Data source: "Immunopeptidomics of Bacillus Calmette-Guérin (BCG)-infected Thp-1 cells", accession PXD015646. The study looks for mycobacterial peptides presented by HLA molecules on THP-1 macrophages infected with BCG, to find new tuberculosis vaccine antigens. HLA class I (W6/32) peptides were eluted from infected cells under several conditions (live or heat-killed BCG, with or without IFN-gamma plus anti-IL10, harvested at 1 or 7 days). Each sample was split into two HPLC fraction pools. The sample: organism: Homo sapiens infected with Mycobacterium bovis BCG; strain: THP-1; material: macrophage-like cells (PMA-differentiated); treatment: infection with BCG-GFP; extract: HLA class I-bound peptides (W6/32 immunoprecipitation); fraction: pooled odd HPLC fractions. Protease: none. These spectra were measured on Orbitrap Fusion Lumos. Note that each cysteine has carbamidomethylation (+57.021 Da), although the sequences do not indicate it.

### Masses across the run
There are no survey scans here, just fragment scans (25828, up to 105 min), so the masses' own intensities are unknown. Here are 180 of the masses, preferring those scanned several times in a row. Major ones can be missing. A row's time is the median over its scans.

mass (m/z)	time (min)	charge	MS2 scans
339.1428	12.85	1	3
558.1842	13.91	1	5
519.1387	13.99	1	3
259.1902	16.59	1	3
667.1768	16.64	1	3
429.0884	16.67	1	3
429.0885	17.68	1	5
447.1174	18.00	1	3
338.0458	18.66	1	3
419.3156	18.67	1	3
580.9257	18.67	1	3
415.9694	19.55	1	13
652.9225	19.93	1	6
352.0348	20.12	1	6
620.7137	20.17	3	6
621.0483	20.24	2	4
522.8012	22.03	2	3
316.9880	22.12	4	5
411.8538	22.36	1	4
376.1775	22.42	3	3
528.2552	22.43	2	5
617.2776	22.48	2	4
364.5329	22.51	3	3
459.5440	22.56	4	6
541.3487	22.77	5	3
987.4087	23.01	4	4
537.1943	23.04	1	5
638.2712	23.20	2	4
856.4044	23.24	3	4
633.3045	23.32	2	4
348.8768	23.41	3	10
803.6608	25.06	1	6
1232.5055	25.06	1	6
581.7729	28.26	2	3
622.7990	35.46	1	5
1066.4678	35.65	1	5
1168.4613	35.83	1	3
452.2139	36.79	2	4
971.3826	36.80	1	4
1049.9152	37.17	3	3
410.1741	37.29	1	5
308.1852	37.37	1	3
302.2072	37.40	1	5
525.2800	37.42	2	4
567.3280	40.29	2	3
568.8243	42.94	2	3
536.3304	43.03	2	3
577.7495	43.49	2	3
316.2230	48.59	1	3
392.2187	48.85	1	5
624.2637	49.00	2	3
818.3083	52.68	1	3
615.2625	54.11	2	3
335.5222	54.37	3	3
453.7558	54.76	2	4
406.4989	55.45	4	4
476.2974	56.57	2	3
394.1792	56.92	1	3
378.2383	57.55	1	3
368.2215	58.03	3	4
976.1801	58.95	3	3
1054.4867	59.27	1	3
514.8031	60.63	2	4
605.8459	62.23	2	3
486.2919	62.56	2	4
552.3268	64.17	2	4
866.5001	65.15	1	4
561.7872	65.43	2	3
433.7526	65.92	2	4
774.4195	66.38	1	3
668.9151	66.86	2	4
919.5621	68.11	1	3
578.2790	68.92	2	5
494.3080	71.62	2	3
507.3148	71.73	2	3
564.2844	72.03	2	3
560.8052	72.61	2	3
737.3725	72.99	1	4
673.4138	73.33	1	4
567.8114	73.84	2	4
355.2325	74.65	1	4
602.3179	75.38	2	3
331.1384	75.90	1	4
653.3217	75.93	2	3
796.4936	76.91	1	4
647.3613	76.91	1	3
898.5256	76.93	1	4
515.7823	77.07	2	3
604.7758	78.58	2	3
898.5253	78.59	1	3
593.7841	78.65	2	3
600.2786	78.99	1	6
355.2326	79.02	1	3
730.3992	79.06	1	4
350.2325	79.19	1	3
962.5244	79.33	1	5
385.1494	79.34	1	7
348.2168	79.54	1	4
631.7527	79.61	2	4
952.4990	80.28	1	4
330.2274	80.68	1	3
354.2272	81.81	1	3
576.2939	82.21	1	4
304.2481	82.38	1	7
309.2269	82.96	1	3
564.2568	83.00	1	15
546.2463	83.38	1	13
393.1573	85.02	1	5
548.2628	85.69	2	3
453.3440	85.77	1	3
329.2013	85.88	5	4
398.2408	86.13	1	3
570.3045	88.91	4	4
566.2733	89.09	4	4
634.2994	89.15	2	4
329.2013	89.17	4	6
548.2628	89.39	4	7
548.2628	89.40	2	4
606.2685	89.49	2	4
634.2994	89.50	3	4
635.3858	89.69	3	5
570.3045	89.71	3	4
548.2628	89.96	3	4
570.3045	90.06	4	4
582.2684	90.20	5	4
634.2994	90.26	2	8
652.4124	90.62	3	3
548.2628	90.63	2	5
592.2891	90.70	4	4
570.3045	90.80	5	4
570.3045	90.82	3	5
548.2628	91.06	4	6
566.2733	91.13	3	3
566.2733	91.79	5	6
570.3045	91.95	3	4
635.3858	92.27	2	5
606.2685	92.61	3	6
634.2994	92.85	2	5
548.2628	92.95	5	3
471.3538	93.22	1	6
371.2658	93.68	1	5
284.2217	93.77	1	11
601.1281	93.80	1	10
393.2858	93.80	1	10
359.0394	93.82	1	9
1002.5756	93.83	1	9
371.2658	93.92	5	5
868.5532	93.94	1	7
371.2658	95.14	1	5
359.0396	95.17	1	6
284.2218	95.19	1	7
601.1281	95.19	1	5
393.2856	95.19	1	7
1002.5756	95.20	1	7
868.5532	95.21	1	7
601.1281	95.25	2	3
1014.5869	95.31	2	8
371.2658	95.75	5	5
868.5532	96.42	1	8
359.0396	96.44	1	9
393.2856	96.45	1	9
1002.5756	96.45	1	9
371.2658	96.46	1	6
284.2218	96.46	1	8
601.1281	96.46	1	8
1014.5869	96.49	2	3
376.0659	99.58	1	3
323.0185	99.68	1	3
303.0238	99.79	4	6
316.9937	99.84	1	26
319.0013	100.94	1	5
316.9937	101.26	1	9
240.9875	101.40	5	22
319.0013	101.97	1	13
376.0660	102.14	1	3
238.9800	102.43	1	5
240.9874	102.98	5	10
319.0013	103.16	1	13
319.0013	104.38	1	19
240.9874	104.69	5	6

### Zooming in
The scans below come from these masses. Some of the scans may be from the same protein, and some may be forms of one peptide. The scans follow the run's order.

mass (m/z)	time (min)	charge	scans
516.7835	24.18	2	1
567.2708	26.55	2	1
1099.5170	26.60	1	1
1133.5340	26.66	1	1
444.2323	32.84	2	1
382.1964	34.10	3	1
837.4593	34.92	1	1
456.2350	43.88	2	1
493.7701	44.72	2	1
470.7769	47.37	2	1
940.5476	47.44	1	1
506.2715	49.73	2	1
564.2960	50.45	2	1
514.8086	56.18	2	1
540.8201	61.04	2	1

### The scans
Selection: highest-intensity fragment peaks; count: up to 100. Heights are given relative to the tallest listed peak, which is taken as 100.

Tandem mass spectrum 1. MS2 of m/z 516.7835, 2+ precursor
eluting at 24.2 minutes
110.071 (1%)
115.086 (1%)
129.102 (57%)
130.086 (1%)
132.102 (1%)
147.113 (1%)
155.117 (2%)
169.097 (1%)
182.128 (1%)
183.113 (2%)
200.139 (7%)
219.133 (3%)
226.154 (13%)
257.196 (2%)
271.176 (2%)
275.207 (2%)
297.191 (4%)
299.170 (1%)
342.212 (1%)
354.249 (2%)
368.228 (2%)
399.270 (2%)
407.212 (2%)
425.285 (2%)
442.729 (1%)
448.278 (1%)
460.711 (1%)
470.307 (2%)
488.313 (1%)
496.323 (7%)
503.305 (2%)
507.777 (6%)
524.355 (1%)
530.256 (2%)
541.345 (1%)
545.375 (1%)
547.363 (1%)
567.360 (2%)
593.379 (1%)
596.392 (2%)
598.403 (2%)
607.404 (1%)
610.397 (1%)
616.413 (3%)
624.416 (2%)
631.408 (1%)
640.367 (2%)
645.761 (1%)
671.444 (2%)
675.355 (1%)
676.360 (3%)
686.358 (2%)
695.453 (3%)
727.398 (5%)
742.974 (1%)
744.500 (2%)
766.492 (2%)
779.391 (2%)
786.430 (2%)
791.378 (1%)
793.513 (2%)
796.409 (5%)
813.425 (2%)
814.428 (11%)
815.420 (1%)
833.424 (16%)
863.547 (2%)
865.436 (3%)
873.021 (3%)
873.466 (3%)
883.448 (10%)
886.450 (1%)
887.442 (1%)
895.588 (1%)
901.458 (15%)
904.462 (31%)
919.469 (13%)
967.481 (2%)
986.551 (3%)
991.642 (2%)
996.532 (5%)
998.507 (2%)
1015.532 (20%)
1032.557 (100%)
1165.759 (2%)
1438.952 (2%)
Candidate sequences:
- KAFRHSSSL [99%]
Protein: Zinc finger protein 90 homolog (ZFP90, Q8TF47, Homo sapiens) (or a close relative)
Matched peaks: 110.071 (immonium H); 132.102 (y1); 182.128 (b2-H2O); 183.113 (b2-NH3); 200.139 (b2); 219.133 (y2); 503.305 (b4); 507.777 (parent-H2O++); 530.256 (y5); 640.367 (b5); 686.358 (y6); 727.398 (b6); 786.430 (a7); 814.428 (b7); 815.420 (y7-H2O); 833.424 (y7); 873.466 (a8); 883.448 (b8-H2O); 886.450 (y8-H2O); 887.442 (y8-NH3); 901.458 (b8); 904.462 (y8); 1032.557 (parent)

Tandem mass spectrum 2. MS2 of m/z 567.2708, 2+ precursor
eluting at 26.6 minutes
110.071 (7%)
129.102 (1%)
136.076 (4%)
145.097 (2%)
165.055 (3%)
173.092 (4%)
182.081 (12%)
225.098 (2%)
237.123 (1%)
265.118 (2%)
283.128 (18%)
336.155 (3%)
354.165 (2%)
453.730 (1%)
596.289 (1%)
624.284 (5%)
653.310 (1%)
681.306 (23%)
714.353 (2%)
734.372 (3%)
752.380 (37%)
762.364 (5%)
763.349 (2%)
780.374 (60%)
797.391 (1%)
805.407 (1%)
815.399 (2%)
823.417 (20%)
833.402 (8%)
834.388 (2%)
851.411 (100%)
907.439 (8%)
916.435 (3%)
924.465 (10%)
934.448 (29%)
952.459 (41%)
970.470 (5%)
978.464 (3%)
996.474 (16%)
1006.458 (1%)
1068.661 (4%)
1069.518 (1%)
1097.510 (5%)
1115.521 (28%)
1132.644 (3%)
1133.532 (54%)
Candidate sequences:
- HSRNEGVATY [99%]
Protein: Catenin beta-1 (CTNNB1, P35222, Homo sapiens)
Matched peaks: 110.071 (immonium H); 136.076 (immonium Y); 145.097 (AT-CO internal); 173.092 (AT internal); 182.081 (y1); 225.098 (b2); 265.118 (y2-H2O); 283.128 (y2); 336.155 (y3-H2O); 354.165 (y3); 596.289 (a5); 624.284 (b5); 653.310 (a6); 681.306 (b6); 752.380 (a7); 762.364 (b7-H2O); 763.349 (b7-NH3); 780.374 (b7); 823.417 (a8); 833.402 (b8-H2O); 834.388 (b8-NH3); 851.411 (b8); 924.465 (a9); 934.448 (b9-H2O); 952.459 (b9); 978.464 (y9-H2O); 996.474 (y9); 1133.532 (parent)

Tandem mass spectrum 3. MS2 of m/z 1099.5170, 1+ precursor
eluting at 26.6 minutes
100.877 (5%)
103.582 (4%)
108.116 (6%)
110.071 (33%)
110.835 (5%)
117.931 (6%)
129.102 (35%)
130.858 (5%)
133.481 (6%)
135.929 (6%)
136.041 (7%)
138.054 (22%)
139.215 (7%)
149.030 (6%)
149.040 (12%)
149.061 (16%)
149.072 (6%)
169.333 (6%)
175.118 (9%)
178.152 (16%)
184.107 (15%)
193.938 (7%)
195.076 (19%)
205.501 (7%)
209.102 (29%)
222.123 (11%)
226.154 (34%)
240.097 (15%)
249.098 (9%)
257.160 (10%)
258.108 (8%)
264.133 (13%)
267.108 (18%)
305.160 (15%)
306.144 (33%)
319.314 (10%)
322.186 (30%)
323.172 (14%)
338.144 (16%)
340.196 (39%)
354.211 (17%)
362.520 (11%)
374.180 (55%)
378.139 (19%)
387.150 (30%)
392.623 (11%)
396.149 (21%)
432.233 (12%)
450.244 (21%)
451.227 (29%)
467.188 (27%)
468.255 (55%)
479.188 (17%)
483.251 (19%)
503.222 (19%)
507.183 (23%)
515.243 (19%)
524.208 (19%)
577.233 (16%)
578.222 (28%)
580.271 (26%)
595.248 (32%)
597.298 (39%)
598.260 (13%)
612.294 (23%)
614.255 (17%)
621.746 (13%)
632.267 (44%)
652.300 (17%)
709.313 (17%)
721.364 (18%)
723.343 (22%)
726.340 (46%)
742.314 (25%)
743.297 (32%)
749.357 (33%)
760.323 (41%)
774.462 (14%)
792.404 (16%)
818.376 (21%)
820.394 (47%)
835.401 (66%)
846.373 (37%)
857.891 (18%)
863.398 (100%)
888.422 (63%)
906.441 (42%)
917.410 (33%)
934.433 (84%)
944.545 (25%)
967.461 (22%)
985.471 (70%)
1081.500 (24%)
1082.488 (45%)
Candidate sequences:
- NPKQEEHAF [99%]
Protein: Protrudin (ZFYVE27, Q5T4F4, Homo sapiens)
Matched peaks: 110.071 (immonium H); 184.107 (a2); 209.102 (HA internal); 226.154 (PK internal); 240.097 (QE-H2O internal); 249.098 (EH-H2O internal); 257.160 (KQ internal); 258.108 (QE internal); 267.108 (EH internal); 338.144 (EHA internal); 340.196 (b3); 354.211 (PKQ internal); 374.180 (y3); 378.139 (EEH-H2O internal); 387.150 (QEE internal); 396.149 (EEH internal); 450.244 (b4-H2O); 451.227 (b4-NH3); 467.188 (EEHA internal); 468.255 (b4); 483.251 (PKQE internal); 503.222 (y4); 515.243 (KQEE internal); 524.208 (QEEH internal); 580.271 (b5-NH3); 597.298 (b5); 612.294 (PKQEE internal); 614.255 (y5-H2O); 632.267 (y5); 709.313 (b6-NH3); 726.340 (b6); 742.314 (y6-H2O); 743.297 (y6-NH3); 749.357 (PKQEEH internal); 760.323 (y6); 835.401 (a7); 846.373 (b7-NH3); 863.398 (b7); 888.422 (y7); 906.441 (a8); 917.410 (b8-NH3); 934.433 (b8); 967.461 (y8-H2O); 985.471 (y8); 1081.500 (parent-H2O); 1082.488 (parent-NH3)

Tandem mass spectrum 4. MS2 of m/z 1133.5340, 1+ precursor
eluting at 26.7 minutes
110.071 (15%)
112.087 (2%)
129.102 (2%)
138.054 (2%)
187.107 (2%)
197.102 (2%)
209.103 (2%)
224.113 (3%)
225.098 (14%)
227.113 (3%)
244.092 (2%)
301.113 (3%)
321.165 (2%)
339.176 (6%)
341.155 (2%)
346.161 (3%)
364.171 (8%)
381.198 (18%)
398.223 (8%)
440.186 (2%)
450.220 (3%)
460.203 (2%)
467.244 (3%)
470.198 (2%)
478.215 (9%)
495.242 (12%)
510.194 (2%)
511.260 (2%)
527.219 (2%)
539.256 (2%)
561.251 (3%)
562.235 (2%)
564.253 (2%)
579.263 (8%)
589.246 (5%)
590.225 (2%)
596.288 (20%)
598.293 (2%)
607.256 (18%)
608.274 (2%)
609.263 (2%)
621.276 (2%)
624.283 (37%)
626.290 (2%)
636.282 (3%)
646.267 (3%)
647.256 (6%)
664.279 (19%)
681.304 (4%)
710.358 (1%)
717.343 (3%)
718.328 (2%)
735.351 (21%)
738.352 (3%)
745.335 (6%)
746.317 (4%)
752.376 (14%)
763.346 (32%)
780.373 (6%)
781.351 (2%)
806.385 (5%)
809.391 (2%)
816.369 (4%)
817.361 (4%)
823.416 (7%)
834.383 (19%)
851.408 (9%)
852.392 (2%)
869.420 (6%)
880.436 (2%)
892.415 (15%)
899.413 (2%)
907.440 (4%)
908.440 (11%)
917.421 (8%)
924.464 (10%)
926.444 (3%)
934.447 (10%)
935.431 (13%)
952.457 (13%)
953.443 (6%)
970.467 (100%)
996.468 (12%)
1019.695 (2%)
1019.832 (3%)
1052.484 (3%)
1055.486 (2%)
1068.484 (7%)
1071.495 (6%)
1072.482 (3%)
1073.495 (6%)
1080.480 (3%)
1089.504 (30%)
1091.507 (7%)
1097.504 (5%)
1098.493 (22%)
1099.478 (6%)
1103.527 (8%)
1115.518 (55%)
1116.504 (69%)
Same neutral mass as scan 2, in a different charge state and at about the same time. Shared peaks include scan 2's b2, b5, b6, b7, b8, b9 and y9.
Candidate sequences:
- HSRNEGVATY [99%]
Protein: Catenin beta-1 (CTNNB1, P35222, Homo sapiens)
Matched peaks: 110.071 (immonium H); 112.087 (immonium R-NH3); 197.102 (a2); 225.098 (b2); 244.092 (NE internal); 301.113 (NEG internal); 381.198 (b3); 467.244 (a4); 495.242 (b4); 596.288 (a5); 607.256 (b5-NH3); 624.283 (b5); 664.279 (b6-NH3); 681.304 (b6); 752.376 (a7); 763.346 (b7-NH3); 780.373 (b7); 823.416 (a8); 834.383 (b8-NH3); 851.408 (b8); 892.415 (y8-NH3); 924.464 (a9); 934.447 (b9-H2O); 935.431 (b9-NH3); 952.457 (b9); 996.468 (y9); 1115.518 (parent-H2O); 1116.504 (parent-NH3)

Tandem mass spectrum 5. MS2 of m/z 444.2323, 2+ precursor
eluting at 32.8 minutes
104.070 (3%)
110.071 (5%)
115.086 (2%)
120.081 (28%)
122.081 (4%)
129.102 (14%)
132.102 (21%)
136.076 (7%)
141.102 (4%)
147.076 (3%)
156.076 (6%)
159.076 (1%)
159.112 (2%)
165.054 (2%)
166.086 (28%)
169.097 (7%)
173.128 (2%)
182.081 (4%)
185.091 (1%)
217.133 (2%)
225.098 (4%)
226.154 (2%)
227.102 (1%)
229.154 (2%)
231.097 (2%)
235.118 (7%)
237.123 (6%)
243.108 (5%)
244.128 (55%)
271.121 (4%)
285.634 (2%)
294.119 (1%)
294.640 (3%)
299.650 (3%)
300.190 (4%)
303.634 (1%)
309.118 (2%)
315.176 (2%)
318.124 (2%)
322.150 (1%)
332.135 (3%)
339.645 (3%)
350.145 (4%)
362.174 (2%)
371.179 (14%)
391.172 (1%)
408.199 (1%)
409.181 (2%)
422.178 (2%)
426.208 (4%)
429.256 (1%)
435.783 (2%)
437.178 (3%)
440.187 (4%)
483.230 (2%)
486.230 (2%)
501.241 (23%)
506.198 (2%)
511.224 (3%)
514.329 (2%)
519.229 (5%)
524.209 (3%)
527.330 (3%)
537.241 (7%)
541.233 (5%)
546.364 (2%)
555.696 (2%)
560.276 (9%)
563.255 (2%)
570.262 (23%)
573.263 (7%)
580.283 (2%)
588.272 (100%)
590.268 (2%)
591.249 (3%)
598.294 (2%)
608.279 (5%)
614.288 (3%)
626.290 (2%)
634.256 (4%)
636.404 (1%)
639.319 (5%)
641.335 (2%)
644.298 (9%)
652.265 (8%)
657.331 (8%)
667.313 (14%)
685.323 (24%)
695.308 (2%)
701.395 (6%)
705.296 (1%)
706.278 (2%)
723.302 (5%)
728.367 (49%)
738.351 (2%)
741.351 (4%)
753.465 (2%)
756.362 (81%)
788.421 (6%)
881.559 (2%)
Candidate sequences:
- SARADSPAL [98%]
Protein: Sphingomyelin phosphodiesterase (SMPD1, P17405, Homo sapiens)
Matched peaks: 132.102 (y1); 141.102 (PA-CO internal); 159.076 (b2); 169.097 (PA internal); 185.091 (SP internal); 285.634 (b6-H2O++); 294.640 (b6++); 300.190 (y3); 315.176 (b3); 483.230 (b5-H2O); 501.241 (b5); 560.276 (a6); 570.262 (b6-H2O); 588.272 (b6); 657.331 (a7); 667.313 (b7-H2O); 685.323 (b7); 728.367 (a8); 738.351 (b8-H2O); 756.362 (b8)
Another precursor seems to contribute: FPASSGVSH (2+), giving 156.076 (y1); 243.108 (y2); 486.230 (y5); 573.263 (y6); 644.298 (y7); 741.351 (y8)

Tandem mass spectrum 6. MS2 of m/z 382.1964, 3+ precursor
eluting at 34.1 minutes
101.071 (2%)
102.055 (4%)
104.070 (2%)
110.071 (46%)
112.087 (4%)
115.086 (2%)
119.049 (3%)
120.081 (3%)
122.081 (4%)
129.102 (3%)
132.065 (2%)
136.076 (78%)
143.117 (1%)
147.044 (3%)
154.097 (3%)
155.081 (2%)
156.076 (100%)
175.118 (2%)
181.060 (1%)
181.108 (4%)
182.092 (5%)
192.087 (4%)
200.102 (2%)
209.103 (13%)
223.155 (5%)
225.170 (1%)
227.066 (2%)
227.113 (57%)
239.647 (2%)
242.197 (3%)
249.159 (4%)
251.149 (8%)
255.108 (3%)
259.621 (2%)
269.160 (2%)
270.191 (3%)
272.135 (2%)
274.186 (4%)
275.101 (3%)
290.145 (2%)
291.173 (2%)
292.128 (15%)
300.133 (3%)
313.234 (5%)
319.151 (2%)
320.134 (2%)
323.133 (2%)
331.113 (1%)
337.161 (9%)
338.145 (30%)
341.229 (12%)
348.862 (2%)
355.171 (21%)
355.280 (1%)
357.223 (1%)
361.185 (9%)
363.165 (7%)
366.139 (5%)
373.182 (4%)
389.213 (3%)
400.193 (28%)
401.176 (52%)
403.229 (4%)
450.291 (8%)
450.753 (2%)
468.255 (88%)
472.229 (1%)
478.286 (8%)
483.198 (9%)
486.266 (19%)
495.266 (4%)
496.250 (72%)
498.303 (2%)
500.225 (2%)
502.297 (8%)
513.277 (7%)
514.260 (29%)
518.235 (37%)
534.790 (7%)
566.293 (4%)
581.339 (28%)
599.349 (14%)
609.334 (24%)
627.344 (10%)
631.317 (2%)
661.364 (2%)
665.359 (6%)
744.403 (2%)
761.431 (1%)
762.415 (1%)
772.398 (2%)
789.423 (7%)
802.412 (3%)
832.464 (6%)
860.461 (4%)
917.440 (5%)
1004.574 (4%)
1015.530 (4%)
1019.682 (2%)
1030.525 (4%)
Candidate sequences:
- EDRIIYQAH [99%]
Protein: Transcriptional activator Myb (MYB, P10242, Homo sapiens)
Matched peaks: 101.071 (immonium Q); 102.055 (a1); 110.071 (immonium H); 112.087 (immonium R-NH3); 136.076 (immonium Y); 156.076 (y1); 192.087 (b3-H2O++); 200.102 (QA internal); 209.103 (y2-H2O); 227.066 (b2-H2O); 227.113 (y2); 259.621 (y4++); 272.135 (DR internal); 292.128 (YQ internal); 337.161 (y3-H2O); 338.145 (y3-NH3); 355.171 (y3); 363.165 (YQA internal); 373.182 (a3); 401.176 (b3); 450.753 (y7++); 486.266 (a4); 496.250 (b4-H2O); 498.303 (DRII internal); 500.225 (y4-H2O); 514.260 (b4); 518.235 (y4); 599.349 (a5); 609.334 (b5-H2O); 627.344 (b5); 631.317 (y5); 744.403 (y6); 772.398 (b6-H2O); 1015.530 (y8)
Another precursor seems to contribute: RLAHYIDRV (3+), giving 270.191 (b2); 274.186 (y2); 341.229 (b3); 389.213 (y3); 478.286 (b4); 502.297 (y4); 665.359 (y5)

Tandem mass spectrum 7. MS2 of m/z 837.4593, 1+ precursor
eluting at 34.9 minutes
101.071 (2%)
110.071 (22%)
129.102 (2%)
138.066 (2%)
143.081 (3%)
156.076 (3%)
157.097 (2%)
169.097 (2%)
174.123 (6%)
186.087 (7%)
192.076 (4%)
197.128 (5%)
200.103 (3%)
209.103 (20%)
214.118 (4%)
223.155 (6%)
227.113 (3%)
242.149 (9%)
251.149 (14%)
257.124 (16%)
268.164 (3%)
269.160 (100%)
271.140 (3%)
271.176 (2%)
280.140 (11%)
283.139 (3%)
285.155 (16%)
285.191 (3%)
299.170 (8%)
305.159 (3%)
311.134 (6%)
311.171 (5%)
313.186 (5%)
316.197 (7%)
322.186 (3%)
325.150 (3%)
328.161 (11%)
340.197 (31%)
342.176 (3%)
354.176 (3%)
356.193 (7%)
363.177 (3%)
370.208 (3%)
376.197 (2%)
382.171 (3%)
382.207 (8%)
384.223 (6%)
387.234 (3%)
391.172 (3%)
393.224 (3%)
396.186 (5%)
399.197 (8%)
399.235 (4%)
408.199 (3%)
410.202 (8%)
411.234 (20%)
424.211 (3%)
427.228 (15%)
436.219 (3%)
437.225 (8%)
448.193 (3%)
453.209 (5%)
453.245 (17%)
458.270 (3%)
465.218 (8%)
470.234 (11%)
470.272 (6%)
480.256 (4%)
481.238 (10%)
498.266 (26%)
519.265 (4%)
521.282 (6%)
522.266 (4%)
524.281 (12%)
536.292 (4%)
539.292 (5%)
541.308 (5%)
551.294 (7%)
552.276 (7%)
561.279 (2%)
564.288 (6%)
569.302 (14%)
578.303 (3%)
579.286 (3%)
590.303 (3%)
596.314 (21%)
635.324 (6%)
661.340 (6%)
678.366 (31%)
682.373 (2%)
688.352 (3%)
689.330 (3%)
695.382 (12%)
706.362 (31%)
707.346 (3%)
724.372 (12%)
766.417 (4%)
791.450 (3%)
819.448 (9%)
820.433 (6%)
Candidate sequences:
- AAVGQAAHL [99%]
Protein: Cytochrome P450 1B1 (CYP1B1, Q16678, Homo sapiens)
Matched peaks: 101.071 (immonium Q); 110.071 (immonium H); 129.102 (VG-CO internal); 143.081 (b2); 157.097 (VG internal); 186.087 (GQ internal); 200.103 (QA internal); 209.103 (AH internal); 242.149 (b3); 251.149 (y2-H2O); 257.124 (GQA internal); 269.160 (y2); 271.140 (QAA internal); 271.176 (a4); 280.140 (AAH internal); 285.155 (VGQ internal); 299.170 (b4); 322.186 (y3-H2O); 328.161 (GQAA internal); 340.197 (y3); 356.193 (AVGQ internal); 393.224 (y4-H2O); 399.235 (a5); 408.199 (QAAH internal); 410.202 (b5-NH3); 411.234 (y4); 427.228 (b5); 470.272 (a6); 480.256 (b6-H2O); 481.238 (b6-NH3); 498.266 (b6); 522.266 (y5-NH3); 539.292 (y5); 541.308 (a7); 551.294 (b7-H2O); 552.276 (b7-NH3); 569.302 (b7); 579.286 (y6-NH3); 596.314 (y6); 678.366 (a8); 688.352 (b8-H2O); 689.330 (b8-NH3); 695.382 (y7); 706.362 (b8); 766.417 (y8); 819.448 (parent-H2O); 820.433 (parent-NH3)

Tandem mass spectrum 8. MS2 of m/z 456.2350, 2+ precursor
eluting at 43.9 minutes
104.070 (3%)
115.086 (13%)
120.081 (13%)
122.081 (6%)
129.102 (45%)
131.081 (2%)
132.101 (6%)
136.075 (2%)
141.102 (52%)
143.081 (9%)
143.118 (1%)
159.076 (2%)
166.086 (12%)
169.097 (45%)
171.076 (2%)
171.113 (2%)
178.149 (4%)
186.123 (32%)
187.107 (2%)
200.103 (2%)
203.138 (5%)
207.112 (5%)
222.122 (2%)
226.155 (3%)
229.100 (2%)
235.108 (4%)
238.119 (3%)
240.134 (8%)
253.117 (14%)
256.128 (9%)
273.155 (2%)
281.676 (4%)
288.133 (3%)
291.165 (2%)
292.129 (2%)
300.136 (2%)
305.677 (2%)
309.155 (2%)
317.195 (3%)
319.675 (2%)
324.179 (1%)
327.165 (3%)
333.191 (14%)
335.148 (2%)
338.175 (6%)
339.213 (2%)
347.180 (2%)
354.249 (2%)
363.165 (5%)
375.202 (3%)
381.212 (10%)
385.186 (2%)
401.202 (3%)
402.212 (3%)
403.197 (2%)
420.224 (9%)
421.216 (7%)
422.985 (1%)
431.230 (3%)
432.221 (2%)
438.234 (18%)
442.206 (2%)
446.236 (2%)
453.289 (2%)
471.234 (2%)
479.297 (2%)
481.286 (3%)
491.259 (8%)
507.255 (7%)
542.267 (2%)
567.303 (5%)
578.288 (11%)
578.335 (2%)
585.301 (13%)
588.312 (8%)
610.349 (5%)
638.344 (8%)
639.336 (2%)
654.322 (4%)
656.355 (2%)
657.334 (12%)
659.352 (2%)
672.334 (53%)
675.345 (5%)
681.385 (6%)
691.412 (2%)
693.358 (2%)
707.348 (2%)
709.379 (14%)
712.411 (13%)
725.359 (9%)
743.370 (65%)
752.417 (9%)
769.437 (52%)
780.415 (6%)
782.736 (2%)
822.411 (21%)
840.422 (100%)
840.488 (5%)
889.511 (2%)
Candidate sequences:
- APASFGKSF [99%]
Protein: Multivesicular body subunit 12A (MVB12A, Q96EY5, Homo sapiens)
Matched peaks: 120.081 (immonium F); 131.081 (AS-CO internal); 141.102 (a2); 159.076 (AS internal); 166.086 (y1); 169.097 (b2); 186.123 (GK internal); 222.122 (b3-H2O); 235.108 (y2-H2O); 238.119 (PAS-H2O internal); 240.134 (b3); 253.117 (y2); 256.128 (PAS internal); 273.155 (GKS internal); 292.129 (SFG internal); 309.155 (b4-H2O); 327.165 (b4); 333.191 (FGK internal); 363.165 (ASFG internal); 381.212 (y3); 403.197 (PASF internal); 420.224 (y4-H2O); 438.234 (y4); 585.301 (y5); 588.312 (PASFGK internal); 654.322 (y6-H2O); 659.352 (b7); 672.334 (y6); 725.359 (y7-H2O); 743.370 (y7); 822.411 (y8-H2O); 840.422 (y8)

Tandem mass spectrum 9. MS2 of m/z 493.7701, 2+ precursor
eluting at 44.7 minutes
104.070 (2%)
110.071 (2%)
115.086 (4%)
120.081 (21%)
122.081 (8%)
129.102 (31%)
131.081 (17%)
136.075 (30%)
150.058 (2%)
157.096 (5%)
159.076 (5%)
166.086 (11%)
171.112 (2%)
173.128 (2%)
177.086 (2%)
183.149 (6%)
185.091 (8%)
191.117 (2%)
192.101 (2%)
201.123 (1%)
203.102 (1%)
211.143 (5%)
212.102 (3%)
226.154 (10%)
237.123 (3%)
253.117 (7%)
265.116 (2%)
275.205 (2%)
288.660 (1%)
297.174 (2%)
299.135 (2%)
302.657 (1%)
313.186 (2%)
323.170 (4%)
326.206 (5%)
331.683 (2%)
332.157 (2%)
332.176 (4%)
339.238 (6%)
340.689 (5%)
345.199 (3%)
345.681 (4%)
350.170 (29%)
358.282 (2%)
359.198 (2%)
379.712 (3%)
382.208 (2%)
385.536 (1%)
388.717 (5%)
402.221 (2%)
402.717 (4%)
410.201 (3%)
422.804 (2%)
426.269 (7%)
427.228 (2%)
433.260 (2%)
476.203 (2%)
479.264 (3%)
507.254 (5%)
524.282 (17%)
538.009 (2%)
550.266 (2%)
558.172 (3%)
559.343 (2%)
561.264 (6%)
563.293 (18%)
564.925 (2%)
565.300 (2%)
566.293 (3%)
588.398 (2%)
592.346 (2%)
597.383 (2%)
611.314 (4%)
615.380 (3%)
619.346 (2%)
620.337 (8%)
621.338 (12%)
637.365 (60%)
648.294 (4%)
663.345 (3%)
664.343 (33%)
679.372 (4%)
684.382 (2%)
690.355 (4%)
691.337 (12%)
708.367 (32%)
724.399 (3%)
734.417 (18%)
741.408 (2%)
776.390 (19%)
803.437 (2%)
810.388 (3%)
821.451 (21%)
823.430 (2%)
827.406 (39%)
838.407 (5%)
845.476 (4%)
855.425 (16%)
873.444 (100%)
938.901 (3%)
Candidate sequences:
- LPKSPNPSF [99%]
Protein: ATP-dependent RNA helicase DHX29 (DHX29, Q7Z478, Homo sapiens)
Matched peaks: 120.081 (immonium F); 157.096 (SP-CO internal); 166.086 (y1); 183.149 (a2); 185.091 (SP internal); 211.143 (b2); 212.102 (PN internal); 226.154 (PK internal); 253.117 (y2); 299.135 (SPN internal); 313.186 (PKS internal); 332.157 (y3-H2O); 339.238 (b3); 350.170 (y3); 359.198 (b7-NH3++); 402.221 (b8-H2O++); 402.717 (b8-NH3++); 426.269 (b4); 427.228 (KSPN internal); 524.282 (PKSPN internal); 561.264 (y5); 620.337 (b6-NH3); 621.338 (PKSPNP internal); 637.365 (b6); 648.294 (y6); 734.417 (b7); 776.390 (y7); 803.437 (b8-H2O); 821.451 (b8); 855.425 (y8-H2O); 873.444 (y8)

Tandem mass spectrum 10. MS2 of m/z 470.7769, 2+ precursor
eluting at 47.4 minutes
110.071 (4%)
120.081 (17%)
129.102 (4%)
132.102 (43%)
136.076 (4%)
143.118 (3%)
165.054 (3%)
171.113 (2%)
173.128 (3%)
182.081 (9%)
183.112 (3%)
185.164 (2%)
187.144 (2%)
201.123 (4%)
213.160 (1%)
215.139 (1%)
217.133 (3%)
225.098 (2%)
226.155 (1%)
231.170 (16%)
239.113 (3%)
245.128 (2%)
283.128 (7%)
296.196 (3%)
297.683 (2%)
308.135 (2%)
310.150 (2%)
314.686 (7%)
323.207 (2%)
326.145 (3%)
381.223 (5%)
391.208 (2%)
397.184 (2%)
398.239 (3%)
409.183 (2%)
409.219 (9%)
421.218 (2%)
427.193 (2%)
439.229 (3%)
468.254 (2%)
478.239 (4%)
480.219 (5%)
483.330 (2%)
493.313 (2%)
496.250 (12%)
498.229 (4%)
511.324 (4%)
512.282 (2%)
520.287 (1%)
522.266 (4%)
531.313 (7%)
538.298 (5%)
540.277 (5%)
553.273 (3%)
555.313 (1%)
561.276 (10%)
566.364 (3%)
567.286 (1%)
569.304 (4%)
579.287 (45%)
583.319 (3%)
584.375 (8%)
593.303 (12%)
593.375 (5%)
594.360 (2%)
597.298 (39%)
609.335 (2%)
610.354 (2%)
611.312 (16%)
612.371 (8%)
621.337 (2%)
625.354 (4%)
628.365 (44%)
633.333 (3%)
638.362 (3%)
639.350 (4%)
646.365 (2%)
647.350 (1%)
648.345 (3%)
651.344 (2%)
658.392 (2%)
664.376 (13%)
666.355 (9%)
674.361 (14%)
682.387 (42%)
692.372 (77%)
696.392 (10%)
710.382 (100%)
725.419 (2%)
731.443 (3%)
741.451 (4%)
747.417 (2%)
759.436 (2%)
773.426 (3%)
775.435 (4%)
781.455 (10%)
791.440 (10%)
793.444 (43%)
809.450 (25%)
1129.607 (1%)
Candidate sequences:
- VATHSTLVL [99%]
Protein: Msx2-interacting protein (SPEN, Q96T58, Homo sapiens)
Matched peaks: 110.071 (immonium H); 132.102 (y1); 143.118 (a2); 171.113 (b2); 187.144 (TL-CO internal); 213.160 (y2-H2O); 215.139 (TL internal); 225.098 (HS internal); 231.170 (y2); 239.113 (TH internal); 308.135 (THS-H2O internal); 310.150 (ATH internal); 326.145 (THS internal); 381.223 (a4); 391.208 (b4-H2O); 397.184 (ATHS internal); 409.219 (b4); 427.193 (THST internal); 439.229 (HSTL internal); 468.254 (a5); 478.239 (b5-H2O); 496.250 (b5); 569.304 (a6); 579.287 (b6-H2O); 597.298 (b6); 682.387 (a7); 692.372 (b7-H2O); 710.382 (b7); 781.455 (a8); 791.440 (b8-H2O); 809.450 (b8)
Another precursor seems to contribute: FPAKTITY (2+), giving 182.081 (y1); 245.128 (b2); 283.128 (y2); 625.354 (y5); 658.392 (b6); 696.392 (y6); 759.436 (b7); 793.444 (y7)

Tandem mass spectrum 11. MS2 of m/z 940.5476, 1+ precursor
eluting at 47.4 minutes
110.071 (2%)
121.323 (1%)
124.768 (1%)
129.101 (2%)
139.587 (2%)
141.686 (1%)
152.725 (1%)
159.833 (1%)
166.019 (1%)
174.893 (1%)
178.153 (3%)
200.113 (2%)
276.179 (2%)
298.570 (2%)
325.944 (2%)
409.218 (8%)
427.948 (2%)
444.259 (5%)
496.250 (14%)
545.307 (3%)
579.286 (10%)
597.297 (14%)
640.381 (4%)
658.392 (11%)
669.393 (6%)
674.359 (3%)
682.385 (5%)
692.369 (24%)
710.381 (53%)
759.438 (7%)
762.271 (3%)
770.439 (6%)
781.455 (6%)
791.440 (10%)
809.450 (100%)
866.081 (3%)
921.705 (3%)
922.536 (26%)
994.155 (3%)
Same neutral mass as scan 10, in a different charge state and at about the same time. The peaks in common include that scan's b4, b5, b6, b7 and b8.
Candidate sequences:
- VATHSTLVL [99%]
Protein: Msx2-interacting protein (SPEN, Q96T58, Homo sapiens)
Matched peaks: 110.071 (immonium H); 409.218 (b4); 496.250 (b5); 579.286 (b6-H2O); 597.297 (b6); 669.393 (y6); 682.385 (a7); 692.369 (b7-H2O); 710.381 (b7); 770.439 (y7); 781.455 (a8); 791.440 (b8-H2O); 809.450 (b8); 922.536 (parent-H2O)

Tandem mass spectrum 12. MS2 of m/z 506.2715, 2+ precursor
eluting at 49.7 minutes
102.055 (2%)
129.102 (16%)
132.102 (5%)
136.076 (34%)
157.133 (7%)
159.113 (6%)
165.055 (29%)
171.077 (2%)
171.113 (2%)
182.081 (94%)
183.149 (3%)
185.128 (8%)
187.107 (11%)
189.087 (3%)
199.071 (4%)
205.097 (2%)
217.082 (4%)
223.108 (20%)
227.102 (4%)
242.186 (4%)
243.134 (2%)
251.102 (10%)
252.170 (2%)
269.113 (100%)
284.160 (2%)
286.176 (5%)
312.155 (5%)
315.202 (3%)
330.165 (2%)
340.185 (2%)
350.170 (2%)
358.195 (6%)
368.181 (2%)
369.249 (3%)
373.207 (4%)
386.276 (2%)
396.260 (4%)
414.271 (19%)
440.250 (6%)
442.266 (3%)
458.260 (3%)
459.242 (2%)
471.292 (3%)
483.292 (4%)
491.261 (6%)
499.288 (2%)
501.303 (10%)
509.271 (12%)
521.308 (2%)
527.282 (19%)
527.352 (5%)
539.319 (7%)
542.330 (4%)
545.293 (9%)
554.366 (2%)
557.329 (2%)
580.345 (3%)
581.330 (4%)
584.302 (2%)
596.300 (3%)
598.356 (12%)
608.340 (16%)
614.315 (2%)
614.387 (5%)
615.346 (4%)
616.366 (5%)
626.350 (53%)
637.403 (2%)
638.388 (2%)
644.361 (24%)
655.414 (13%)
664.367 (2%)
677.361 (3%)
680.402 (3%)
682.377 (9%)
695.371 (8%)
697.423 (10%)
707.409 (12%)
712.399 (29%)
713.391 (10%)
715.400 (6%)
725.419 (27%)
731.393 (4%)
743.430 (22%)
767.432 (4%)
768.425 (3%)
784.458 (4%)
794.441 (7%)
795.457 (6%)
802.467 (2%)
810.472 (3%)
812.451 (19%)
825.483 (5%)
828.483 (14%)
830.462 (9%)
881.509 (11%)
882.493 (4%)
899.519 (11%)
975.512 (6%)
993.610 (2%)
Candidate sequences:
- ESIKSVVSY [99%]
Protein: RANBP2-like and GRIP domain-containing protein 1 (RGPD1, P0DJD0, Homo sapiens) (or a close relative)
Matched peaks: 102.055 (a1); 136.076 (immonium Y); 159.113 (SV-CO internal); 182.081 (y1); 187.107 (SV internal); 189.087 (a2); 199.071 (b2-H2O); 217.082 (b2); 242.186 (IK internal); 251.102 (y2-H2O); 269.113 (y2); 286.176 (SVV internal); 312.155 (b3-H2O); 315.202 (KSV internal); 330.165 (b3); 350.170 (y3-H2O); 368.181 (y3); 373.207 (SVVS internal); 414.271 (KSVV internal); 440.250 (b4-H2O); 458.260 (b4); 527.282 (b5-H2O); 545.293 (b5); 616.366 (a6); 626.350 (b6-H2O); 644.361 (b6); 664.367 (y6-H2O); 682.377 (y6); 725.419 (b7-H2O); 743.430 (b7); 795.457 (y7); 802.467 (a8); 812.451 (b8-H2O); 830.462 (b8); 882.493 (y8)
Another precursor seems to contribute: IAIKQTPEL (2+), giving 132.102 (y1); 185.128 (b2); 358.195 (y3); 459.242 (y4); 554.366 (b5); 655.414 (b6); 715.400 (y6); 828.483 (y7); 881.509 (b8); 899.519 (y8)

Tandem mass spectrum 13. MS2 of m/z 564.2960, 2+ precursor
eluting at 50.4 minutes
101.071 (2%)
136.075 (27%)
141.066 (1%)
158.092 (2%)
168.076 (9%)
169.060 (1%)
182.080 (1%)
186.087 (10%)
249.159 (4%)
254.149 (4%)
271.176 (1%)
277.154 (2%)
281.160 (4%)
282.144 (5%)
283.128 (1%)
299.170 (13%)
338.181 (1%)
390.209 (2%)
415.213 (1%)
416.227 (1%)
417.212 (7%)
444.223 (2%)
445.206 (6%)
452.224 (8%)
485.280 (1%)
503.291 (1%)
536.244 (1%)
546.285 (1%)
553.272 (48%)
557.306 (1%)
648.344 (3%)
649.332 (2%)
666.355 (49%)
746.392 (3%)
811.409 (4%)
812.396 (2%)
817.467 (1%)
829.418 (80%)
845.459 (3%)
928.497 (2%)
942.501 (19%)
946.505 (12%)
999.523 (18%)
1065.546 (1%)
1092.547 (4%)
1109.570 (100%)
Candidate sequences:
- QGIYLTNRY [99%]
Protein: G-protein coupled receptor 35 (GPR35, Q9HC97, Homo sapiens)
Matched peaks: 101.071 (a1); 136.075 (immonium Y); 158.092 (a2); 168.076 (b2-H2O); 169.060 (b2-NH3); 182.080 (y1); 186.087 (b2); 249.159 (IY-CO internal); 271.176 (a3); 277.154 (IY internal); 281.160 (b3-H2O); 282.144 (b3-NH3); 299.170 (b3); 338.181 (y2); 415.213 (y6++); 444.223 (b4-H2O); 445.206 (b4-NH3); 452.224 (y3); 485.280 (LTNR internal); 536.244 (y4-NH3); 553.272 (y4); 557.306 (b5-H2O); 648.344 (y5-H2O); 649.332 (y5-NH3); 666.355 (y5); 811.409 (y6-H2O); 812.396 (y6-NH3); 829.418 (y6); 928.497 (b8-H2O); 942.501 (y7); 946.505 (b8); 999.523 (y8)

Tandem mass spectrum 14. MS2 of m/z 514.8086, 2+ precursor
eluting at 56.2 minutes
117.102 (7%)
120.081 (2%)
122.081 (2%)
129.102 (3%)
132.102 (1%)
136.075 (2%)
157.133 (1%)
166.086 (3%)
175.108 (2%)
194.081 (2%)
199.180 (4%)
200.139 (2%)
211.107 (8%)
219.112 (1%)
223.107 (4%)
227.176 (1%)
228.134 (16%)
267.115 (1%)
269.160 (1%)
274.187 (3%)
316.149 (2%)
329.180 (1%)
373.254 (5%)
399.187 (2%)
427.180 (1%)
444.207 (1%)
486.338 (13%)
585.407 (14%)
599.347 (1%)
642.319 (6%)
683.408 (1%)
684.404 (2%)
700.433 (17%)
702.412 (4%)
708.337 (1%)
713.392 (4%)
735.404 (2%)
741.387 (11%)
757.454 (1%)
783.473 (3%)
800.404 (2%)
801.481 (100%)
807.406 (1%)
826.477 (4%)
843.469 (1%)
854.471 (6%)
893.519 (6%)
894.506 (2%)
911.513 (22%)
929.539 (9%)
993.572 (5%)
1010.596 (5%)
Candidate sequences:
- VQTDVLVRV [99%]
Protein: AP-4 complex subunit beta-1 (AP4B1, Q9Y6B7, Homo sapiens)
Matched peaks: 200.139 (a2); 211.107 (b2-NH3); 228.134 (b2); 274.187 (y2); 316.149 (TDV internal); 329.180 (b3); 373.254 (y3); 427.180 (b4-NH3); 444.207 (b4); 486.338 (y4); 585.407 (y5); 683.408 (y6-NH3); 700.433 (y6); 783.473 (y7-H2O); 801.481 (y7); 893.519 (b8-H2O); 894.506 (b8-NH3); 929.539 (y8)

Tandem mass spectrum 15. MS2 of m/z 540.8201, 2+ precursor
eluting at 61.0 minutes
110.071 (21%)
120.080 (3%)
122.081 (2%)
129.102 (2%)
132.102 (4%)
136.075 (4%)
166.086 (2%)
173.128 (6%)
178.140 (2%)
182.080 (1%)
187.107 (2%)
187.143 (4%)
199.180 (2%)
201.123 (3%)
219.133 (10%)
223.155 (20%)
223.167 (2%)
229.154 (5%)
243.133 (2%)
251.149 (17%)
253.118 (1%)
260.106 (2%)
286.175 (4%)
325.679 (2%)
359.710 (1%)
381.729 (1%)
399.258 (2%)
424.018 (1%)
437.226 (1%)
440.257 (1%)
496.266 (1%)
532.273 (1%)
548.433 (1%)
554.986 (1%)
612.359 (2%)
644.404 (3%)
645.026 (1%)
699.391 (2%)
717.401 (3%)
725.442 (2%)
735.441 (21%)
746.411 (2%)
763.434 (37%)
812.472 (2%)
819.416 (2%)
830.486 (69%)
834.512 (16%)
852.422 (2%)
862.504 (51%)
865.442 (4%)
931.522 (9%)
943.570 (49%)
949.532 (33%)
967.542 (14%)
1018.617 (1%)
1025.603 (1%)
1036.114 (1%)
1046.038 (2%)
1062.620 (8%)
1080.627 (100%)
Candidate sequences:
- HLWRGIVSI [99%]
Protein: Multiple C2 and transmembrane domain-containing protein 1 (MCTP1, Q6DN14, Homo sapiens)
Matched peaks: 110.071 (immonium H); 132.102 (y1); 187.107 (VS internal); 201.123 (y2-H2O); 219.133 (y2); 223.155 (a2); 251.149 (b2); 325.679 (b5++); 437.226 (b3); 644.404 (y6); 735.441 (a6); 746.411 (b6-NH3); 763.434 (b6); 812.472 (y7-H2O); 830.486 (y7); 834.512 (a7); 862.504 (b7); 931.522 (b8-H2O); 943.570 (y8); 949.532 (b8); 1080.627 (parent)

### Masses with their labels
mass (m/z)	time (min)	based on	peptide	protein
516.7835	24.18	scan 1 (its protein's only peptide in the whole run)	KAFRHSSSL	ZFP90 (or a close relative) (rests on one peptide)
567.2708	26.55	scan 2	HSRNEGVATY	CTNNB1
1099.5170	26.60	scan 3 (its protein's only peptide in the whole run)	NPKQEEHAF	ZFYVE27 (rests on one peptide)
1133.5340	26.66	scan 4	HSRNEGVATY	CTNNB1
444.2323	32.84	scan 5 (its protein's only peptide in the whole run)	SARADSPAL	SMPD1 (rests on one peptide)
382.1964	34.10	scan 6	EDRIIYQAH	MYB
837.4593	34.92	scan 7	AAVGQAAHL	CYP1B1
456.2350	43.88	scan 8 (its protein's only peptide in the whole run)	APASFGKSF	MVB12A (rests on one peptide)
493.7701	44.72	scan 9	LPKSPNPSF	DHX29
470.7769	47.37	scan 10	VATHSTLVL	SPEN
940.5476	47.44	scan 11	VATHSTLVL	SPEN
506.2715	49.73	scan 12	ESIKSVVSY	RGPD1 (or a close relative)
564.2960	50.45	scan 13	QGIYLTNRY	GPR35
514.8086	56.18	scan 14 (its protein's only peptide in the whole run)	VQTDVLVRV	AP4B1 (rests on one peptide)
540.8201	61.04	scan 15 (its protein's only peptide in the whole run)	HLWRGIVSI	MCTP1 (rests on one peptide)